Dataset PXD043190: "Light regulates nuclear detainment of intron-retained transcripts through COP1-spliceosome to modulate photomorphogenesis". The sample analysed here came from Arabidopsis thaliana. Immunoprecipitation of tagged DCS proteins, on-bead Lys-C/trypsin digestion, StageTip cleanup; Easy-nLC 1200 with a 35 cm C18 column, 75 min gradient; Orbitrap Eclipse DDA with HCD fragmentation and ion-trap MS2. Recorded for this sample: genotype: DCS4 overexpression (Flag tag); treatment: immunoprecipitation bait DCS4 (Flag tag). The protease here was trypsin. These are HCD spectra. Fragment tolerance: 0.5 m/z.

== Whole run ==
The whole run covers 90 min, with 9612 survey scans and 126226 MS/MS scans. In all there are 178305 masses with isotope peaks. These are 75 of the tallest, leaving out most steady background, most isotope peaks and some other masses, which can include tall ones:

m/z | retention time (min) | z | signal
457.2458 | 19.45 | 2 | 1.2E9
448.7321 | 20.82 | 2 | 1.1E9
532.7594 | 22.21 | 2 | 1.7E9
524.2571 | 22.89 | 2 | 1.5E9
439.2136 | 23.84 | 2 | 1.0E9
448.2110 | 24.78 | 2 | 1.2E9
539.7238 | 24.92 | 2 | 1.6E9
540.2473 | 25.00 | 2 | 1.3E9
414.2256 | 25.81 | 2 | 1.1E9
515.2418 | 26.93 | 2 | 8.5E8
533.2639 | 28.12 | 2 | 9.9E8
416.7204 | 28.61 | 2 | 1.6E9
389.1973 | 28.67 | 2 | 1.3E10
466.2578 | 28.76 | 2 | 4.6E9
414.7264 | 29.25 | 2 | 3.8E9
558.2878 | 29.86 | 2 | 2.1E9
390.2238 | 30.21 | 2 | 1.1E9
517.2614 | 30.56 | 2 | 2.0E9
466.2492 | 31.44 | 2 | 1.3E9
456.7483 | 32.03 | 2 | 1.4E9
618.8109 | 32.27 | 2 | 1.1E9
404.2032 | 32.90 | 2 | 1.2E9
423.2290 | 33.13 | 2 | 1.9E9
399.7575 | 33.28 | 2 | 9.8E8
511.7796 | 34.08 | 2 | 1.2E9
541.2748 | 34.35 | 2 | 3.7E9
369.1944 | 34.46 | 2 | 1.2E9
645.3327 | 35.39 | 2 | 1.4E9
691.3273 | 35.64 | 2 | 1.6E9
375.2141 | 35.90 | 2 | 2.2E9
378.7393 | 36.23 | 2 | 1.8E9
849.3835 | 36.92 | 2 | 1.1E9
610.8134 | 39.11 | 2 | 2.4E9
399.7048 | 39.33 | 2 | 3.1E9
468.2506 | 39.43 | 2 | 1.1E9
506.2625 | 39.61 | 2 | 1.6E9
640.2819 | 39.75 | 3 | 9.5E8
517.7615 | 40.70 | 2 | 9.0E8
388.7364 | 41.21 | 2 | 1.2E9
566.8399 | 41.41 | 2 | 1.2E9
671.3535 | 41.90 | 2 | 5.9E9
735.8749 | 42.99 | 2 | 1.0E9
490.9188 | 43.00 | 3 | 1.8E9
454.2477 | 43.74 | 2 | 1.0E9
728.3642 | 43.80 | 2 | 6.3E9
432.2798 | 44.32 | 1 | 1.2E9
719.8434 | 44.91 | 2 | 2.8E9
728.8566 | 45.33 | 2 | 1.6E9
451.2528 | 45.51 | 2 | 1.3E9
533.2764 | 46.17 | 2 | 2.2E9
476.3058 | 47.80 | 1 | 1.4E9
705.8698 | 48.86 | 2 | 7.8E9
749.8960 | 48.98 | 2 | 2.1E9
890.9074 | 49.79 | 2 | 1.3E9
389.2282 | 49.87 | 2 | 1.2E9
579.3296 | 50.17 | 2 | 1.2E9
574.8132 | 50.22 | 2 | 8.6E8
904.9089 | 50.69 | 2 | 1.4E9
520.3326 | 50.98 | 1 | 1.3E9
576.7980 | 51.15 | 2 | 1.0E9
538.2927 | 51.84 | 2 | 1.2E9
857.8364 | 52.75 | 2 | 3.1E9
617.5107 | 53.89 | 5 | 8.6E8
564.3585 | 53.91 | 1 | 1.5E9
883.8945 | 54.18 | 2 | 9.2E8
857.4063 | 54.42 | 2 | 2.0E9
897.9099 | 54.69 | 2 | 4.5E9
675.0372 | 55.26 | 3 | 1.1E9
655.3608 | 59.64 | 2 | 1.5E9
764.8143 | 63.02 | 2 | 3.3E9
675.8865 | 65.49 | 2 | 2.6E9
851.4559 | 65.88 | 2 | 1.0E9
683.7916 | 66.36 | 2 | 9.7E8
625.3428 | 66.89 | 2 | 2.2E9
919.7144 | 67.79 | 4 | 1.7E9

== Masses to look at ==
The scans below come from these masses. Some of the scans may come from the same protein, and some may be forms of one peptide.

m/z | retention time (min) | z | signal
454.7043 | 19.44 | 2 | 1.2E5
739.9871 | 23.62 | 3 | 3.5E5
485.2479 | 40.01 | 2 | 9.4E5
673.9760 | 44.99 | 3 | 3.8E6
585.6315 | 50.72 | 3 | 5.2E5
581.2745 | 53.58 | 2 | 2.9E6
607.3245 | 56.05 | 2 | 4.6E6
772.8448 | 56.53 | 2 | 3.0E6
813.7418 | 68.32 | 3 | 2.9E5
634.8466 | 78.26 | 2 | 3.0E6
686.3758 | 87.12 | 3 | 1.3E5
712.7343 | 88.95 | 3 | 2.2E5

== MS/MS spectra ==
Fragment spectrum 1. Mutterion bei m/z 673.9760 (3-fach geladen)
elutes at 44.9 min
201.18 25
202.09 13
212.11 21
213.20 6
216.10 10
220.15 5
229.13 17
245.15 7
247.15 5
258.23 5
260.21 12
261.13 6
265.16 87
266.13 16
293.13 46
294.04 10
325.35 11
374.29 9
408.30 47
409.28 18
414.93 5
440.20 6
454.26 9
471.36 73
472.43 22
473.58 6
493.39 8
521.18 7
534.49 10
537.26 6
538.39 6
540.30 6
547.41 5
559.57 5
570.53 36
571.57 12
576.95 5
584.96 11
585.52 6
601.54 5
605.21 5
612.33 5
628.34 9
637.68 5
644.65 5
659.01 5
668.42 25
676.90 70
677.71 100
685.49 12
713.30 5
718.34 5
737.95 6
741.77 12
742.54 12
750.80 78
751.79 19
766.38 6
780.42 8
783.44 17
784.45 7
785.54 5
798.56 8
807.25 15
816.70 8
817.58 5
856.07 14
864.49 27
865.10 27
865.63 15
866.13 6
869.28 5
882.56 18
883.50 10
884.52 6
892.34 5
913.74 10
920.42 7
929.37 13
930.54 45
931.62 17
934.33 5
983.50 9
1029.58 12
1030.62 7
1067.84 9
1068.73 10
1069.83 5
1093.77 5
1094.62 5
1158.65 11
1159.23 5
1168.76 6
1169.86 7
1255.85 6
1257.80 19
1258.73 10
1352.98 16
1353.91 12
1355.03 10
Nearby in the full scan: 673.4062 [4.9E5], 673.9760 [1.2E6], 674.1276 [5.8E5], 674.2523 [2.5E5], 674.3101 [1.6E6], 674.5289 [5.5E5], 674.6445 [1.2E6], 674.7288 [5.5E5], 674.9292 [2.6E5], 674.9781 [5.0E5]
Best candidate: unknown

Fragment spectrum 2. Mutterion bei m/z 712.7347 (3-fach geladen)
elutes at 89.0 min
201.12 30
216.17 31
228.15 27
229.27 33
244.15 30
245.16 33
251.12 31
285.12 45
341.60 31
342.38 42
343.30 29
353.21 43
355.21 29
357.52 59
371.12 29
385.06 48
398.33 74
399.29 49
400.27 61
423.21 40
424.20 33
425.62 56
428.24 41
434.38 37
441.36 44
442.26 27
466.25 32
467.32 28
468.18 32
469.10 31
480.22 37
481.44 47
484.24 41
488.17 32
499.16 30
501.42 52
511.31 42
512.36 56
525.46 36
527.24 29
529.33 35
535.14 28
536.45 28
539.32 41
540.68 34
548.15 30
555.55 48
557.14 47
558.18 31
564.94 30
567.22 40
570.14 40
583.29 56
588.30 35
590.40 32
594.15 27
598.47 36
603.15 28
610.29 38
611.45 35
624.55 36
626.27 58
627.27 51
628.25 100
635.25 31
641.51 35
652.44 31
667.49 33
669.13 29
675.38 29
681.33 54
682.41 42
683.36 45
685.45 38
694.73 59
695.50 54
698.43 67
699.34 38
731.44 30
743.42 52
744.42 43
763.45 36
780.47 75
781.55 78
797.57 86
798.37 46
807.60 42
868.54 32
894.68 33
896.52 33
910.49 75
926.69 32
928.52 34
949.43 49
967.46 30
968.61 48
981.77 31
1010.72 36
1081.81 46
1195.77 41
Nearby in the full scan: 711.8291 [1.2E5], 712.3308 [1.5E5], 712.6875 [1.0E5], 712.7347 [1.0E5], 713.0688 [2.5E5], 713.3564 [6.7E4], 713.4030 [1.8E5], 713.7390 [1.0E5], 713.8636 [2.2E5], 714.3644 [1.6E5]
Best candidate: LDQVNQVIGIDLLSQSLLPA
Certainty: favoured
Close rivals: none in contention
Protein: Serine/threonine-protein phosphatase 2A 65 kDa regulatory subunit A beta isoform (PP2AA2, Q38950) (or a close relative), if the peptide is right
Fragment matches: 628.25: y6 | 229.27: b2 | 698.43: b6 | 797.57: b7 | 910.49: b8 | 967.46: b9 | 1195.77: b11 | 598.47: b11++ | 201.12: a2 | 699.34: b6 isotope | 798.37: b7 isotope

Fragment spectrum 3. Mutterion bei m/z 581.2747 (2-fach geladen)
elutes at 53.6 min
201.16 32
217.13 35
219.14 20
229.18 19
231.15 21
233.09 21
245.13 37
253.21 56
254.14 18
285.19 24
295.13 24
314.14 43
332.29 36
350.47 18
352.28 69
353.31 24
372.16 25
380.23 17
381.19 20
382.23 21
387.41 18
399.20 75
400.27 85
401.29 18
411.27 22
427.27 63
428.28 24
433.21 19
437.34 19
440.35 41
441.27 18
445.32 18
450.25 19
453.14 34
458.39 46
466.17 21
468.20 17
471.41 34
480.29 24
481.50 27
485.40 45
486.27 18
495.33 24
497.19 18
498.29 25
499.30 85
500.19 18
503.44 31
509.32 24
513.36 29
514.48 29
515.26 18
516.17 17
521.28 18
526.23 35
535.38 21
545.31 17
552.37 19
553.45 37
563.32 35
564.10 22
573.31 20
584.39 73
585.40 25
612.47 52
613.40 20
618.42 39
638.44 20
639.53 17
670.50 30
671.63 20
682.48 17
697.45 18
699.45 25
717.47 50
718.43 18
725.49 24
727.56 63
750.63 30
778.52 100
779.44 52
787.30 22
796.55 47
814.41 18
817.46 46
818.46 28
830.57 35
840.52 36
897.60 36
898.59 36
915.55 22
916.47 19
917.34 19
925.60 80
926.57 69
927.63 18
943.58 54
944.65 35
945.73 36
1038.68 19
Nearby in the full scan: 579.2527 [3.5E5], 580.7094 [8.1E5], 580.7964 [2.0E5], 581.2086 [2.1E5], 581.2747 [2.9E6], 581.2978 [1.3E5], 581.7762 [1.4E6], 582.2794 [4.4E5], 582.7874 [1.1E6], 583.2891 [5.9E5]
Best candidate: ESDLVDHFIS
Certainty: secure
Close rivals: none in contention
Protein: Serine/threonine-protein phosphatase 2A 65 kDa regulatory subunit A beta isoform (PP2AA2, Q38950)
Fragment matches: 219.14: y2 | 503.44: y4 | 618.42: y5 | 717.47: y6 | 830.57: y7 | 945.73: y8 | 217.13: b2 | 332.29: b3 | 445.32: b4 | 796.55: b7 | 943.58: b8 | 699.45: y6-H2O | 778.52: b7-H2O | 1038.68: b9-H2O | 718.43: y6 isotope | 779.44: b7-H2O isotope | 944.65: b8 isotope

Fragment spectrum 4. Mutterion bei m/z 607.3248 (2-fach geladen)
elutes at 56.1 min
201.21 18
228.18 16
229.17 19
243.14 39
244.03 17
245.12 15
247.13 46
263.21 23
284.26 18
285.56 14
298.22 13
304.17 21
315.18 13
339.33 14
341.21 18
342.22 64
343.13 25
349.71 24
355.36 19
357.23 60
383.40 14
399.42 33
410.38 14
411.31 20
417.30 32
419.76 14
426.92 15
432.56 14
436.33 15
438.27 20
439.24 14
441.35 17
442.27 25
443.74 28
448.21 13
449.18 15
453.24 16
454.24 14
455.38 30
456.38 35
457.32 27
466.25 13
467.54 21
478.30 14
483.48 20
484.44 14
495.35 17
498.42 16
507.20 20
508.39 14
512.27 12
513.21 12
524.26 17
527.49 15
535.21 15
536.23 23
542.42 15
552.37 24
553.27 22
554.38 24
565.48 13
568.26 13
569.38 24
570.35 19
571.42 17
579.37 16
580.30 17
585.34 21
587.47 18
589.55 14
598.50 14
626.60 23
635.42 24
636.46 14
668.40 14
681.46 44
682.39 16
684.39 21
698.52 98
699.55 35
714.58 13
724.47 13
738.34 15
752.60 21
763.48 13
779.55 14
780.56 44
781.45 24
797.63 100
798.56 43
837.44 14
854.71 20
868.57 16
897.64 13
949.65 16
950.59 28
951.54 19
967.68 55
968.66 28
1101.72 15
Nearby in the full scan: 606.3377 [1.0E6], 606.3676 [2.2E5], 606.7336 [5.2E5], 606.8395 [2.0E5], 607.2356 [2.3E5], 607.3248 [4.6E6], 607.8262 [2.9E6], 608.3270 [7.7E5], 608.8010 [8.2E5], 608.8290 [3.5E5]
Best candidate: LDQVNQVIGID
Certainty: secure
Close rivals: none in contention
Protein: Serine/threonine-protein phosphatase 2A 65 kDa regulatory subunit A beta isoform (PP2AA2, Q38950) (or a close relative)
Fragment matches: 247.13: y2 | 304.17: y3 | 417.30: y4 | 229.17: b2 | 357.23: b3 | 456.38: b4 | 698.52: b6 | 797.63: b7 | 967.68: b9 | 339.33: b3-H2O | 438.27: b4-H2O | 552.37: b5-H2O | 681.46: b6-NH3 | 779.55: b7-H2O | 949.65: b9-H2O | 950.59: b9-NH3 | 201.21: a2 | 598.50: prec-H2O++ | 682.39: b6-NH3 isotope | 699.55: b6 isotope | 798.56: b7 isotope | 951.54: b9-NH3 isotope | 968.66: b9 isotope

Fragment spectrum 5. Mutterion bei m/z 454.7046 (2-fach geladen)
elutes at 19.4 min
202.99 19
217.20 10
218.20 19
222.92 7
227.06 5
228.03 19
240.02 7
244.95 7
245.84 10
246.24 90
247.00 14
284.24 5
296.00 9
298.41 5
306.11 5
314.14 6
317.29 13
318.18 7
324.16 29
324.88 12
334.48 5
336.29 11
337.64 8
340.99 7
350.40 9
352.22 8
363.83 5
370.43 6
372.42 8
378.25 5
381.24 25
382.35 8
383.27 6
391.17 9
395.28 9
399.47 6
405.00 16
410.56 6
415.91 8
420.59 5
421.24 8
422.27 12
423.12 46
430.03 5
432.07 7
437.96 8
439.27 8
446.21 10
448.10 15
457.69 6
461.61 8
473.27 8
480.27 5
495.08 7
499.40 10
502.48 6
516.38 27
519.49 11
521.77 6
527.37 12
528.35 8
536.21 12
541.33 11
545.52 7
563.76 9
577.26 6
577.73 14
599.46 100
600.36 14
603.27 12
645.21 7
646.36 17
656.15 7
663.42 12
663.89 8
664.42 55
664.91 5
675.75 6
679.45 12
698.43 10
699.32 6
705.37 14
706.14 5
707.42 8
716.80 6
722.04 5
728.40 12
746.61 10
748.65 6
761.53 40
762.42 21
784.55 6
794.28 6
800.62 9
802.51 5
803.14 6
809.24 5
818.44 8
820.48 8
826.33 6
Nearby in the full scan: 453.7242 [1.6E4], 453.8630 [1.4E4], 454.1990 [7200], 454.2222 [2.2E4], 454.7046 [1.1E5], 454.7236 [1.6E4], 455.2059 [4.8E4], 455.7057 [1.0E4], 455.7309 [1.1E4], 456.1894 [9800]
Best candidate: M(+15.99)PSESDVK
Certainty: secure
Close rivals: none in contention
Protein: 4-alpha-glucanotransferase DPE2 (DPE2, Q8RXD9)
Fragment matches: 246.24: y2 | 664.42: y6 | 761.53: y7 | 663.42: b6 | 314.14: b3-H2O | 217.20: a2

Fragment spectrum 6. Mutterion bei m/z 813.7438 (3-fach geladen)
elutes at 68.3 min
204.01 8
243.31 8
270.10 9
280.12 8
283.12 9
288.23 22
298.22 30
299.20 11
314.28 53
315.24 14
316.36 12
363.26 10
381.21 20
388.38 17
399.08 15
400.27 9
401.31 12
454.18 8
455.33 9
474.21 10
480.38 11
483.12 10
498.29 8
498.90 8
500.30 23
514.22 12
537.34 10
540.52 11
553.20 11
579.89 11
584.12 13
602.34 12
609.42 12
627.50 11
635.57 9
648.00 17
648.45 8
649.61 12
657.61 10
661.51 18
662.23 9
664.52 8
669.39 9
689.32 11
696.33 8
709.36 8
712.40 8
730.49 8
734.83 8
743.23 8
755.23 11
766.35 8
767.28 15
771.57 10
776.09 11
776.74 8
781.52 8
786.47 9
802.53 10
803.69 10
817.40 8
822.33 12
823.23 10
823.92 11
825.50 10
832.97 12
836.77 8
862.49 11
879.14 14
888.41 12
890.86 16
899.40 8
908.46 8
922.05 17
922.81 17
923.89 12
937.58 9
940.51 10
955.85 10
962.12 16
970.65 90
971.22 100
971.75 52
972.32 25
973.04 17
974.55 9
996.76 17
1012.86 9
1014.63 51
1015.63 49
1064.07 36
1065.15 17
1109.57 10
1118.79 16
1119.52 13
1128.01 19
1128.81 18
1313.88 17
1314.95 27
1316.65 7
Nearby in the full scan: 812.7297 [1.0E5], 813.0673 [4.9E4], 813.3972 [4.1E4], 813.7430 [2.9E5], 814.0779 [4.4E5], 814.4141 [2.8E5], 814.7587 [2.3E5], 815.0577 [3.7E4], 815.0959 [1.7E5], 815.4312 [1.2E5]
Best candidate: ALEWPSLTVEWLPDREEPSGK
Certainty: secure
Close rivals: none in contention
Protein: Histone-binding protein MSI1 (MSI1, O22467)
Fragment matches: 388.38: y4 | 802.53: y7 | 1014.63: y9 | 1313.88: y11 | 657.61: y11++ | 771.57: y13++ | 822.33: y14++ | 922.05: y16++ | 970.65: y17++ | 314.28: b3 | 500.30: b4 | 1118.79: b19++ | 899.40: y8-H2O

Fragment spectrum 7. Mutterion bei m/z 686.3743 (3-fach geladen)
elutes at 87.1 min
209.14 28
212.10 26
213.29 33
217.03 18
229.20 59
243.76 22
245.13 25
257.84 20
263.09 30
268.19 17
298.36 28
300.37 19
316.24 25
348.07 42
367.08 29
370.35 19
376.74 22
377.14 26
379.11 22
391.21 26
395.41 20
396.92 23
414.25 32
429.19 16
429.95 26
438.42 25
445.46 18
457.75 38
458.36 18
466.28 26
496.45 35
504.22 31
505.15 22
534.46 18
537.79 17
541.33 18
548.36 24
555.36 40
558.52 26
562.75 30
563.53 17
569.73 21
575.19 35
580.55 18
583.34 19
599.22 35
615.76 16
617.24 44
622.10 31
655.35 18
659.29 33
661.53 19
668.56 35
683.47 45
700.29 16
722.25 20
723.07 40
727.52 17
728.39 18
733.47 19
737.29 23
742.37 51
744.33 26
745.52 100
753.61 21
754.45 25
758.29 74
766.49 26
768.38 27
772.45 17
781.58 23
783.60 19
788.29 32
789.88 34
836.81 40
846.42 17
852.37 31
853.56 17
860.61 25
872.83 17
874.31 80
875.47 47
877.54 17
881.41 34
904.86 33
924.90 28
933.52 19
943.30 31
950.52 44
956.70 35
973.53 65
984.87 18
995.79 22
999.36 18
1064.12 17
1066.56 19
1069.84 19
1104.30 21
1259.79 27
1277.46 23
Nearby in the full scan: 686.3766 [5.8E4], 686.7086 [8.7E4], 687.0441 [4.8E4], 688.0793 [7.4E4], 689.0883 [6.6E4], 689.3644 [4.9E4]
Best candidate: TGSGNTGIGEALGTTLLPLLTA
Certainty: uncertain
Close rivals: none in contention
Protein: Histidine--tRNA ligase, cytoplasmic (At3g02760, F4IYF8), if the peptide is right
Fragment matches: 575.19: b7 | 874.31: b10 | 558.52: b13++ | 659.29: b15++ | 772.45: b17++ | 877.54: b19++ | 875.47: b10 isotope

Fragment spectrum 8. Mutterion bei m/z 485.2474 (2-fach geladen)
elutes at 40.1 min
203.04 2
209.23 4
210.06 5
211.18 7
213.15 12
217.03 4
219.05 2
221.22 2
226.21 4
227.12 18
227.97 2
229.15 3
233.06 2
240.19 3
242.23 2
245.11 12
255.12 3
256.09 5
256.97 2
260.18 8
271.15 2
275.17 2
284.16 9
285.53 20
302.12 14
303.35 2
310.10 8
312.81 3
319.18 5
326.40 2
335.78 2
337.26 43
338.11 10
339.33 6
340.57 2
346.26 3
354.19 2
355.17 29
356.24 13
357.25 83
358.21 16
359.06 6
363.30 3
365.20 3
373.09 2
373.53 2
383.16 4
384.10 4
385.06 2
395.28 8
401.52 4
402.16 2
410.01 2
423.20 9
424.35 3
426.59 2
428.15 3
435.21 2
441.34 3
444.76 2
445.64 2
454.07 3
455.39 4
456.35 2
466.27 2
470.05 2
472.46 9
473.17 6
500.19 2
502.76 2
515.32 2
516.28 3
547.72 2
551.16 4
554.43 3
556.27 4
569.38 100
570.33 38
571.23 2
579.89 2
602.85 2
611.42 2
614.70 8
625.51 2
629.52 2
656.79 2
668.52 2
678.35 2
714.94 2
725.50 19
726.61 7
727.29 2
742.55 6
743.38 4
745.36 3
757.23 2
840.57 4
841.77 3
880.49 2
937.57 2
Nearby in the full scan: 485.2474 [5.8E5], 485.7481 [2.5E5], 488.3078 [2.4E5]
Best candidate: EDGVPDPLK
Certainty: secure
Close rivals: none in contention
Protein: tRNA pseudouridine synthase (AXX17_At3g06820, A0A178VBU5)
Fragment matches: 260.18: y2 | 357.25: y3 | 472.46: y4 | 569.38: y5 | 285.53: y5++ | 668.52: y6 | 725.50: y7 | 840.57: y8 | 245.11: b2 | 302.12: b3 | 242.23: y2-H2O | 227.12: b2-H2O | 284.16: b3-H2O | 383.16: b4-H2O | 217.03: a2 | 358.21: y3 isotope | 570.33: y5 isotope | 726.61: y7 isotope

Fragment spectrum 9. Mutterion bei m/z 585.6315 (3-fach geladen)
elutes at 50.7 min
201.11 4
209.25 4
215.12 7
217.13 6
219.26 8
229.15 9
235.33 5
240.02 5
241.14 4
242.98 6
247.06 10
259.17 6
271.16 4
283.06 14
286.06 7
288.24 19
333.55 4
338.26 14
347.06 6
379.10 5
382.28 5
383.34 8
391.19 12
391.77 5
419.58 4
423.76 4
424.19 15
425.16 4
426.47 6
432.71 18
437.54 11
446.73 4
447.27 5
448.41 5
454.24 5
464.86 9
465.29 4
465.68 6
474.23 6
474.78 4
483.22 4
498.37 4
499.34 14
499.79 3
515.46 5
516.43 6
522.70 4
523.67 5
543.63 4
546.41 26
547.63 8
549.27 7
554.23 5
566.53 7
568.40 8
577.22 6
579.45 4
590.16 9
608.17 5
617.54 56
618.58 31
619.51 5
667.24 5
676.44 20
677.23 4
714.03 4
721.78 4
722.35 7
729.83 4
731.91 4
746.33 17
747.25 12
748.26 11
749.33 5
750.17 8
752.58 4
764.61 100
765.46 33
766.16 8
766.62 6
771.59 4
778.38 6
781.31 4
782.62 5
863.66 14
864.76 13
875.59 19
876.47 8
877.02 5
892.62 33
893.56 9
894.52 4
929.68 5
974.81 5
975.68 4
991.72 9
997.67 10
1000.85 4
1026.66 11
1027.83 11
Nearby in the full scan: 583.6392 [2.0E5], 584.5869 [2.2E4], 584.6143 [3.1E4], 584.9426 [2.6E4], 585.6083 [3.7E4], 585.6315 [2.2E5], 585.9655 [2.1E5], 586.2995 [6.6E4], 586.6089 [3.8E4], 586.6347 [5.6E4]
Best candidate: QQAHLDAQVFAEELR
Certainty: secure
Close rivals: none in contention
Protein: MICOS complex subunit MIC60, mitochondrial (MIC60, Q9ASV5)
Fragment matches: 288.24: y2 | 546.41: y4 | 617.54: y5 | 764.61: y6 | 863.66: y7 | 432.71: y7++ | 750.17: y13++ | 892.62: b8 | 448.41: b4-NH3 | 676.44: b6-NH3 | 875.59: b8-NH3 | 991.72: y8 or b9 | 765.46: y6 isotope | 876.47: b8-NH3 isotope | 893.56: b8 isotope

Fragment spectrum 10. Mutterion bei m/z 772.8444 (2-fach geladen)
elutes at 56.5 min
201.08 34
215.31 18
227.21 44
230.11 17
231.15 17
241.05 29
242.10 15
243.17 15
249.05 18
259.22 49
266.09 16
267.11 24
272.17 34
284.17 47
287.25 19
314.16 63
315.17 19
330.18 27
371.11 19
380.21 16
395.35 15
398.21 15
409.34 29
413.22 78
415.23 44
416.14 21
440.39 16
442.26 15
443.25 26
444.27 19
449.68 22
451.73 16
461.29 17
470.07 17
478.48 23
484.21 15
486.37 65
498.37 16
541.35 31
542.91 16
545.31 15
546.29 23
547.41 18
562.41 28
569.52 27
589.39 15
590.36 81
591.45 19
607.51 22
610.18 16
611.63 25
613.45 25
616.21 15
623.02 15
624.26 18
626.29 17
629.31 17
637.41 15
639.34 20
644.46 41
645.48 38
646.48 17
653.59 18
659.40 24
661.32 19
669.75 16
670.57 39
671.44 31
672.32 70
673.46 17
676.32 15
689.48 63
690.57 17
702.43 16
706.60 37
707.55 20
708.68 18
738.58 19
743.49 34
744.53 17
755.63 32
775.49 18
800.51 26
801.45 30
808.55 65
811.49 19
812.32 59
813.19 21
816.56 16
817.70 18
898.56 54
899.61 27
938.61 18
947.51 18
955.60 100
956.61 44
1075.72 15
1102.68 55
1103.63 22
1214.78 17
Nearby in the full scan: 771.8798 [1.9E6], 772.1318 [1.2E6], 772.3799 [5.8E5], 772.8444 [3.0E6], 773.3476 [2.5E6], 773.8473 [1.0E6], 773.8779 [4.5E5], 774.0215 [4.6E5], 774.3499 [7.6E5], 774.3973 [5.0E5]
Best candidate: LAEEFGPEWAMQH
Certainty: secure
Close rivals: none in contention
Protein: Serine/threonine-protein phosphatase 2A 65 kDa regulatory subunit A beta isoform (PP2AA2, Q38950) (or a close relative)
Fragment matches: 284.17: y2 | 415.23: y3 | 486.37: y4 | 672.32: y5 | 801.45: y6 | 898.56: y7 | 955.60: y8 | 478.48: y8++ | 1102.68: y9 | 314.16: b3 | 443.25: b4 | 590.36: b5 | 398.21: y3-NH3 | 629.31: b6-H2O | 562.41: a5 | 591.45: b5 isotope | 673.46: y5 isotope | 899.61: y7 isotope | 956.61: y8 isotope | 1103.63: y9 isotope

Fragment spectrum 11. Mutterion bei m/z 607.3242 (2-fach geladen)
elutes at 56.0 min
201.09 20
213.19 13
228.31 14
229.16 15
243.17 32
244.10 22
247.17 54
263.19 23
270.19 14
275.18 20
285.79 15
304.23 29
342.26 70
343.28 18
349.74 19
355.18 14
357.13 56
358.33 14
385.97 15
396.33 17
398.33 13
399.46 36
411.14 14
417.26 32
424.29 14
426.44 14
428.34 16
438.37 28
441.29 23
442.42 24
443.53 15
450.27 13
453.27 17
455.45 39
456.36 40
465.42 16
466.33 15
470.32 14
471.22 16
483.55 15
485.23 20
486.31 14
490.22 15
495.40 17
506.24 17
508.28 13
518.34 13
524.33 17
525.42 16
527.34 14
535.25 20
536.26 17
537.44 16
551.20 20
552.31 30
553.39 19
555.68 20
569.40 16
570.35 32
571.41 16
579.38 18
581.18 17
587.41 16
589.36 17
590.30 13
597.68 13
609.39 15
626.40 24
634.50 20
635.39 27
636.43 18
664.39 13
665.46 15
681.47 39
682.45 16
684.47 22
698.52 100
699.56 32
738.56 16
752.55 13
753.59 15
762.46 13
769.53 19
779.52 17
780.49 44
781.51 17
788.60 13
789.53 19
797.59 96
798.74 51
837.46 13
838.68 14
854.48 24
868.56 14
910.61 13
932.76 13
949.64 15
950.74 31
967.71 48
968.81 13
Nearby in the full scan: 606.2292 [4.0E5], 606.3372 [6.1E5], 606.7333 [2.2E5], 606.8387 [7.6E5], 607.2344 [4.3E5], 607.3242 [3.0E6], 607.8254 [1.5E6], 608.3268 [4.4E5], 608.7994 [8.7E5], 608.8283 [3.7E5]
Same precursor as scan 4 and at about the same time. The peaks in common include that scan's b3, b4, b6, b7, b9, y2, y3 and y4.
Best candidate: LDQVNQVIGID
Certainty: secure
Close rivals: none in contention
Protein: Serine/threonine-protein phosphatase 2A 65 kDa regulatory subunit A beta isoform (PP2AA2, Q38950) (or a close relative)
Fragment matches: 247.17: y2 | 304.23: y3 | 417.26: y4 | 229.16: b2 | 357.13: b3 | 456.36: b4 | 570.35: b5 | 698.52: b6 | 797.59: b7 | 910.61: b8 | 967.71: b9 | 438.37: b4-H2O | 552.31: b5-H2O | 779.52: b7-H2O | 949.64: b9-H2O | 201.09: a2 | 428.34: a4 | 571.41: b5 isotope | 699.56: b6 isotope | 798.74: b7 isotope | 968.81: b9 isotope

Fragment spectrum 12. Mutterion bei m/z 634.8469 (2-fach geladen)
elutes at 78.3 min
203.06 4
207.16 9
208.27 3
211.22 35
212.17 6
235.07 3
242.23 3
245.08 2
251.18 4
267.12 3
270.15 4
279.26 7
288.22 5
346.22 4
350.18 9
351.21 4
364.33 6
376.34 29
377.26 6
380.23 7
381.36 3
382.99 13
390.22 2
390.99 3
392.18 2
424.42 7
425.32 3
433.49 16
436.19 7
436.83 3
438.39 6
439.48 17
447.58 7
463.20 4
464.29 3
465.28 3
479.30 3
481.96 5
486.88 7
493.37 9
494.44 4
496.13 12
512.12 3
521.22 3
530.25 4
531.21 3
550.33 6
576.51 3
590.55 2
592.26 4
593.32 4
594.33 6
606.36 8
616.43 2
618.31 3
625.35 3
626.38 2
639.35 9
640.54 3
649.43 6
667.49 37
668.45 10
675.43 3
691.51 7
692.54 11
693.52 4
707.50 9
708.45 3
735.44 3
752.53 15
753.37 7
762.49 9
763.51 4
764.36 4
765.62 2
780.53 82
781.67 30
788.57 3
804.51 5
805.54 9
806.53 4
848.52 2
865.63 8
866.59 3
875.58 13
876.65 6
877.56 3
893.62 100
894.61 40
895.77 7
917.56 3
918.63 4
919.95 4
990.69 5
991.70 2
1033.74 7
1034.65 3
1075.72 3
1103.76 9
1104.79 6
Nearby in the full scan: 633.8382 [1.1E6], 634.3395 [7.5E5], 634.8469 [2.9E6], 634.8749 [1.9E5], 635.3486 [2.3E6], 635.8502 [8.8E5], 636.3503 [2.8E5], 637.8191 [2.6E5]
Best candidate: DATIEHLLPIF
Certainty: secure
Close rivals: none in contention
Protein: Serine/threonine-protein phosphatase 2A 65 kDa regulatory subunit A beta isoform (PP2AA2, Q38950) (or a close relative)
Fragment matches: 279.26: y2 | 376.34: y3 | 288.22: b3 | 667.49: b6 | 780.53: b7 | 893.62: b8 | 990.69: b9 | 496.13: b9++ | 1103.76: b10 | 270.15: b3-H2O | 649.43: b6-H2O | 762.49: b7-H2O | 875.58: b8-H2O | 752.53: a7 | 865.63: a8 | 377.26: y3 isotope | 668.45: b6 isotope | 763.51: b7-H2O isotope | 781.67: b7 isotope | 876.65: b8-H2O isotope | 894.61: b8 isotope | 991.70: b9 isotope | 1104.79: b10 isotope

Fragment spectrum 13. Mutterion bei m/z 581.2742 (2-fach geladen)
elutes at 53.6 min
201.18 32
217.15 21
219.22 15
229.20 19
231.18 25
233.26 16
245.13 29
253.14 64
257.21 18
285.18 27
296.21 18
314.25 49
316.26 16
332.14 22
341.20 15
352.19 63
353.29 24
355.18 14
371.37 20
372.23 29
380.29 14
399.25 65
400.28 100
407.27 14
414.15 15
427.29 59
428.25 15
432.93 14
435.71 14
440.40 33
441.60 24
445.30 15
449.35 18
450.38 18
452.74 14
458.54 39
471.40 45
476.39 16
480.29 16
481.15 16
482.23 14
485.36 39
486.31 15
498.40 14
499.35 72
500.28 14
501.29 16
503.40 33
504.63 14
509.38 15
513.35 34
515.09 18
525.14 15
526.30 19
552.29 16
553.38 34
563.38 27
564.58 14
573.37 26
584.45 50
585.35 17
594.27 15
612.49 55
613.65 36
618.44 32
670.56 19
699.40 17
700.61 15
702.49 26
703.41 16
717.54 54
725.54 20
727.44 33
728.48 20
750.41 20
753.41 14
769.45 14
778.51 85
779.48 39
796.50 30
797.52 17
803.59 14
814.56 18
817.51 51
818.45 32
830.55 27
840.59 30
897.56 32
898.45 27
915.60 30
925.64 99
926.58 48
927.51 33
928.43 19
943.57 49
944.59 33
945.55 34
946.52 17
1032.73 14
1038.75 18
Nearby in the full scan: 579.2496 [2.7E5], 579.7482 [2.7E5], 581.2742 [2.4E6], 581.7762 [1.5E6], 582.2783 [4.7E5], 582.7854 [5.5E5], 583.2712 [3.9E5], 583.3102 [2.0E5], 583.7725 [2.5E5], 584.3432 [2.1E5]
Same precursor as scan 3 and at about the same time. Recurring here: scan 3's b7, b8, y2, y4, y5, y6, y7 and y8.
Best candidate: ESDLVDHFIS
Certainty: secure
Close rivals: none in contention
Protein: Serine/threonine-protein phosphatase 2A 65 kDa regulatory subunit A beta isoform (PP2AA2, Q38950)
Fragment matches: 219.22: y2 | 503.40: y4 | 618.44: y5 | 717.54: y6 | 830.55: y7 | 945.55: y8 | 1032.73: y9 | 217.15: b2 | 332.14: b3 | 445.30: b4 | 796.50: b7 | 943.57: b8 | 314.25: b3-H2O | 427.29: b4-H2O | 526.30: b5-H2O | 428.25: b4-H2O isotope | 797.52: b7 isotope | 944.59: b8 isotope | 946.52: y8 isotope

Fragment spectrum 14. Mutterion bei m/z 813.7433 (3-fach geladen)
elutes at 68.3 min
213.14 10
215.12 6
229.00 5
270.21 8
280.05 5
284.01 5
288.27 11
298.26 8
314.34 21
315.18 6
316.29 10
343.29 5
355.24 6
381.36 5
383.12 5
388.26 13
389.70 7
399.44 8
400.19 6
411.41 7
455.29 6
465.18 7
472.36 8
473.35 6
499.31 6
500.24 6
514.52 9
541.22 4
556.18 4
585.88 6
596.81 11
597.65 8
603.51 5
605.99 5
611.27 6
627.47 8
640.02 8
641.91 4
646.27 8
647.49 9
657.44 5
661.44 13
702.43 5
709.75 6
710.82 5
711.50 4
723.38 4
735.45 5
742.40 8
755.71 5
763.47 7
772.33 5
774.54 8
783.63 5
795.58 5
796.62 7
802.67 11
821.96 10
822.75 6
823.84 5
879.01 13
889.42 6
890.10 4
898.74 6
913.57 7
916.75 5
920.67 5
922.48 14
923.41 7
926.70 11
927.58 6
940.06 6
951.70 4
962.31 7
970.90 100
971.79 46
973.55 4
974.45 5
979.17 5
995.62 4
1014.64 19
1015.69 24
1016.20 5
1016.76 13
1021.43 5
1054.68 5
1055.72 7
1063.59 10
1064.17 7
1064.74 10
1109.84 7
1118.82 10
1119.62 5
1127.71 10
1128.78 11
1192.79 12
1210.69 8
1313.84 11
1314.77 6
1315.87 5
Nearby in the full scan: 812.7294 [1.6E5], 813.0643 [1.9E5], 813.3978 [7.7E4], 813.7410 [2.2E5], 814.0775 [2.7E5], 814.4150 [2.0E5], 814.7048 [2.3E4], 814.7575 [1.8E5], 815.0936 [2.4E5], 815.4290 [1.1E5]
The same precursor as scan 6 and at about the same time. Recurring here: that scan's b3, b19++, y4, y7, y9, y11, y14++ and y17++.
Best candidate: ALEWPSLTVEWLPDREEPSGK
Certainty: secure
Close rivals: none in contention
Protein: Histone-binding protein MSI1 (MSI1, O22467)
Fragment matches: 388.26: y4 | 802.67: y7 | 1014.64: y9 | 1127.71: y10 | 1313.84: y11 | 821.96: y14++ | 970.90: y17++ | 647.49: y17+++ | 1063.59: y18++ | 314.34: b3 | 399.44: b7++ | 898.74: b8 | 1118.82: b19++ | 472.36: a4 | 1314.77: y11 isotope

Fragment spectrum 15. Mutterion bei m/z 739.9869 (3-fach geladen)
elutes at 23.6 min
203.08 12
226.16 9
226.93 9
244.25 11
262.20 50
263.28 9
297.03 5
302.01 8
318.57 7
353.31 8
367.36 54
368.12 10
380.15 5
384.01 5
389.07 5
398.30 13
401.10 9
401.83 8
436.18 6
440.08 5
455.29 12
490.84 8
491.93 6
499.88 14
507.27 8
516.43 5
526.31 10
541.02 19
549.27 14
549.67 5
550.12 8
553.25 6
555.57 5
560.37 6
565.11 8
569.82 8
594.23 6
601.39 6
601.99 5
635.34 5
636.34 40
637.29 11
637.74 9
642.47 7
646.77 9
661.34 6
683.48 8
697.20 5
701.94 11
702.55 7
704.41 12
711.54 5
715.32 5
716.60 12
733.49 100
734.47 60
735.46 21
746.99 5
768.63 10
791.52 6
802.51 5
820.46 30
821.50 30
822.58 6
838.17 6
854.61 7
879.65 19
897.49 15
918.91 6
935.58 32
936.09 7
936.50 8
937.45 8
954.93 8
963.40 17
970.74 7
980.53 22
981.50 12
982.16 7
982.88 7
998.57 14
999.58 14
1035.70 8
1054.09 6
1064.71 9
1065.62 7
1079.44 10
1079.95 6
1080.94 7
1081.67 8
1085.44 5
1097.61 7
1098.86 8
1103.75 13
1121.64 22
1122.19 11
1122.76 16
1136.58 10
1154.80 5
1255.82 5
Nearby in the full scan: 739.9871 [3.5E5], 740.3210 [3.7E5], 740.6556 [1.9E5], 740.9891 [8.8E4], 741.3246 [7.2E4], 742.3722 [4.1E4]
Best candidate: ENATQHSETVGEDSPSTADSR
Certainty: secure
Close rivals: none in contention
Protein: Protein TIME FOR COFFEE (TIC, Q94KE2)
Fragment matches: 262.20: y2 | 636.34: y6 | 733.49: y7 | 367.36: y7++ | 820.46: y8 | 935.58: y9 | 1064.71: y10 | 1121.64: y11 | 838.17: y16++ | 244.25: b2 | 768.63: b7 | 897.49: b8 | 998.57: b9 | 499.88: b9++ | 1097.61: b10 | 1154.80: b11 | 642.47: b12++ | 802.51: y8-H2O | 226.16: b2-H2O | 398.30: b4-H2O | 526.31: b5-H2O | 980.53: b9-H2O | 1136.58: b11-H2O | 549.27: y5 or b10++ | 637.29: y6 isotope | 734.47: y7 isotope | 1065.62: y10 isotope

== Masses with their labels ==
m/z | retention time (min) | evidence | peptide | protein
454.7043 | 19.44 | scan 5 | M(+15.99)PSESDVK | DPE2
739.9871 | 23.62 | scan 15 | ENATQHSETVGEDSPSTADSR | TIC
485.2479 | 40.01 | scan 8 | EDGVPDPLK | tRNA pseudouridine synthase (A0A178VBU5)
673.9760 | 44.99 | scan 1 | unknown | -
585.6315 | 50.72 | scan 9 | QQAHLDAQVFAEELR | MIC60
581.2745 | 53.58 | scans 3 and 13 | ESDLVDHFIS | PP2AA2
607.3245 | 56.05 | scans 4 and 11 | LDQVNQVIGID | PP2AA2 (or a close relative)
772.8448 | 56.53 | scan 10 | LAEEFGPEWAMQH | PP2AA2 (or a close relative)
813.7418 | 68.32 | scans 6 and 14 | ALEWPSLTVEWLPDREEPSGK | MSI1
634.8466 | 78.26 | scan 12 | DATIEHLLPIF | PP2AA2 (or a close relative)
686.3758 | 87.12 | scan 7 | TGSGNTGIGEALGTTLLPLLTA (only a guess) | At3g02760, if the peptide is right
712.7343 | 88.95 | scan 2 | LDQVNQVIGIDLLSQSLLPA (uncertain) | PP2AA2 (or a close relative), if the peptide is right

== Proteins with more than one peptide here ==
- Scans 3, 4, 10, 11, 12 and 13: 4 peptides of Serine/threonine-protein phosphatase 2A 65 kDa regulatory subunit A beta isoform (PP2AA2, Q38950). These scans cover residues 119-128, 353-363, 382-392 and 463-475 of its 587 residues. 3 of the peptides could also come from a close relative. Scan 2 may belong here too.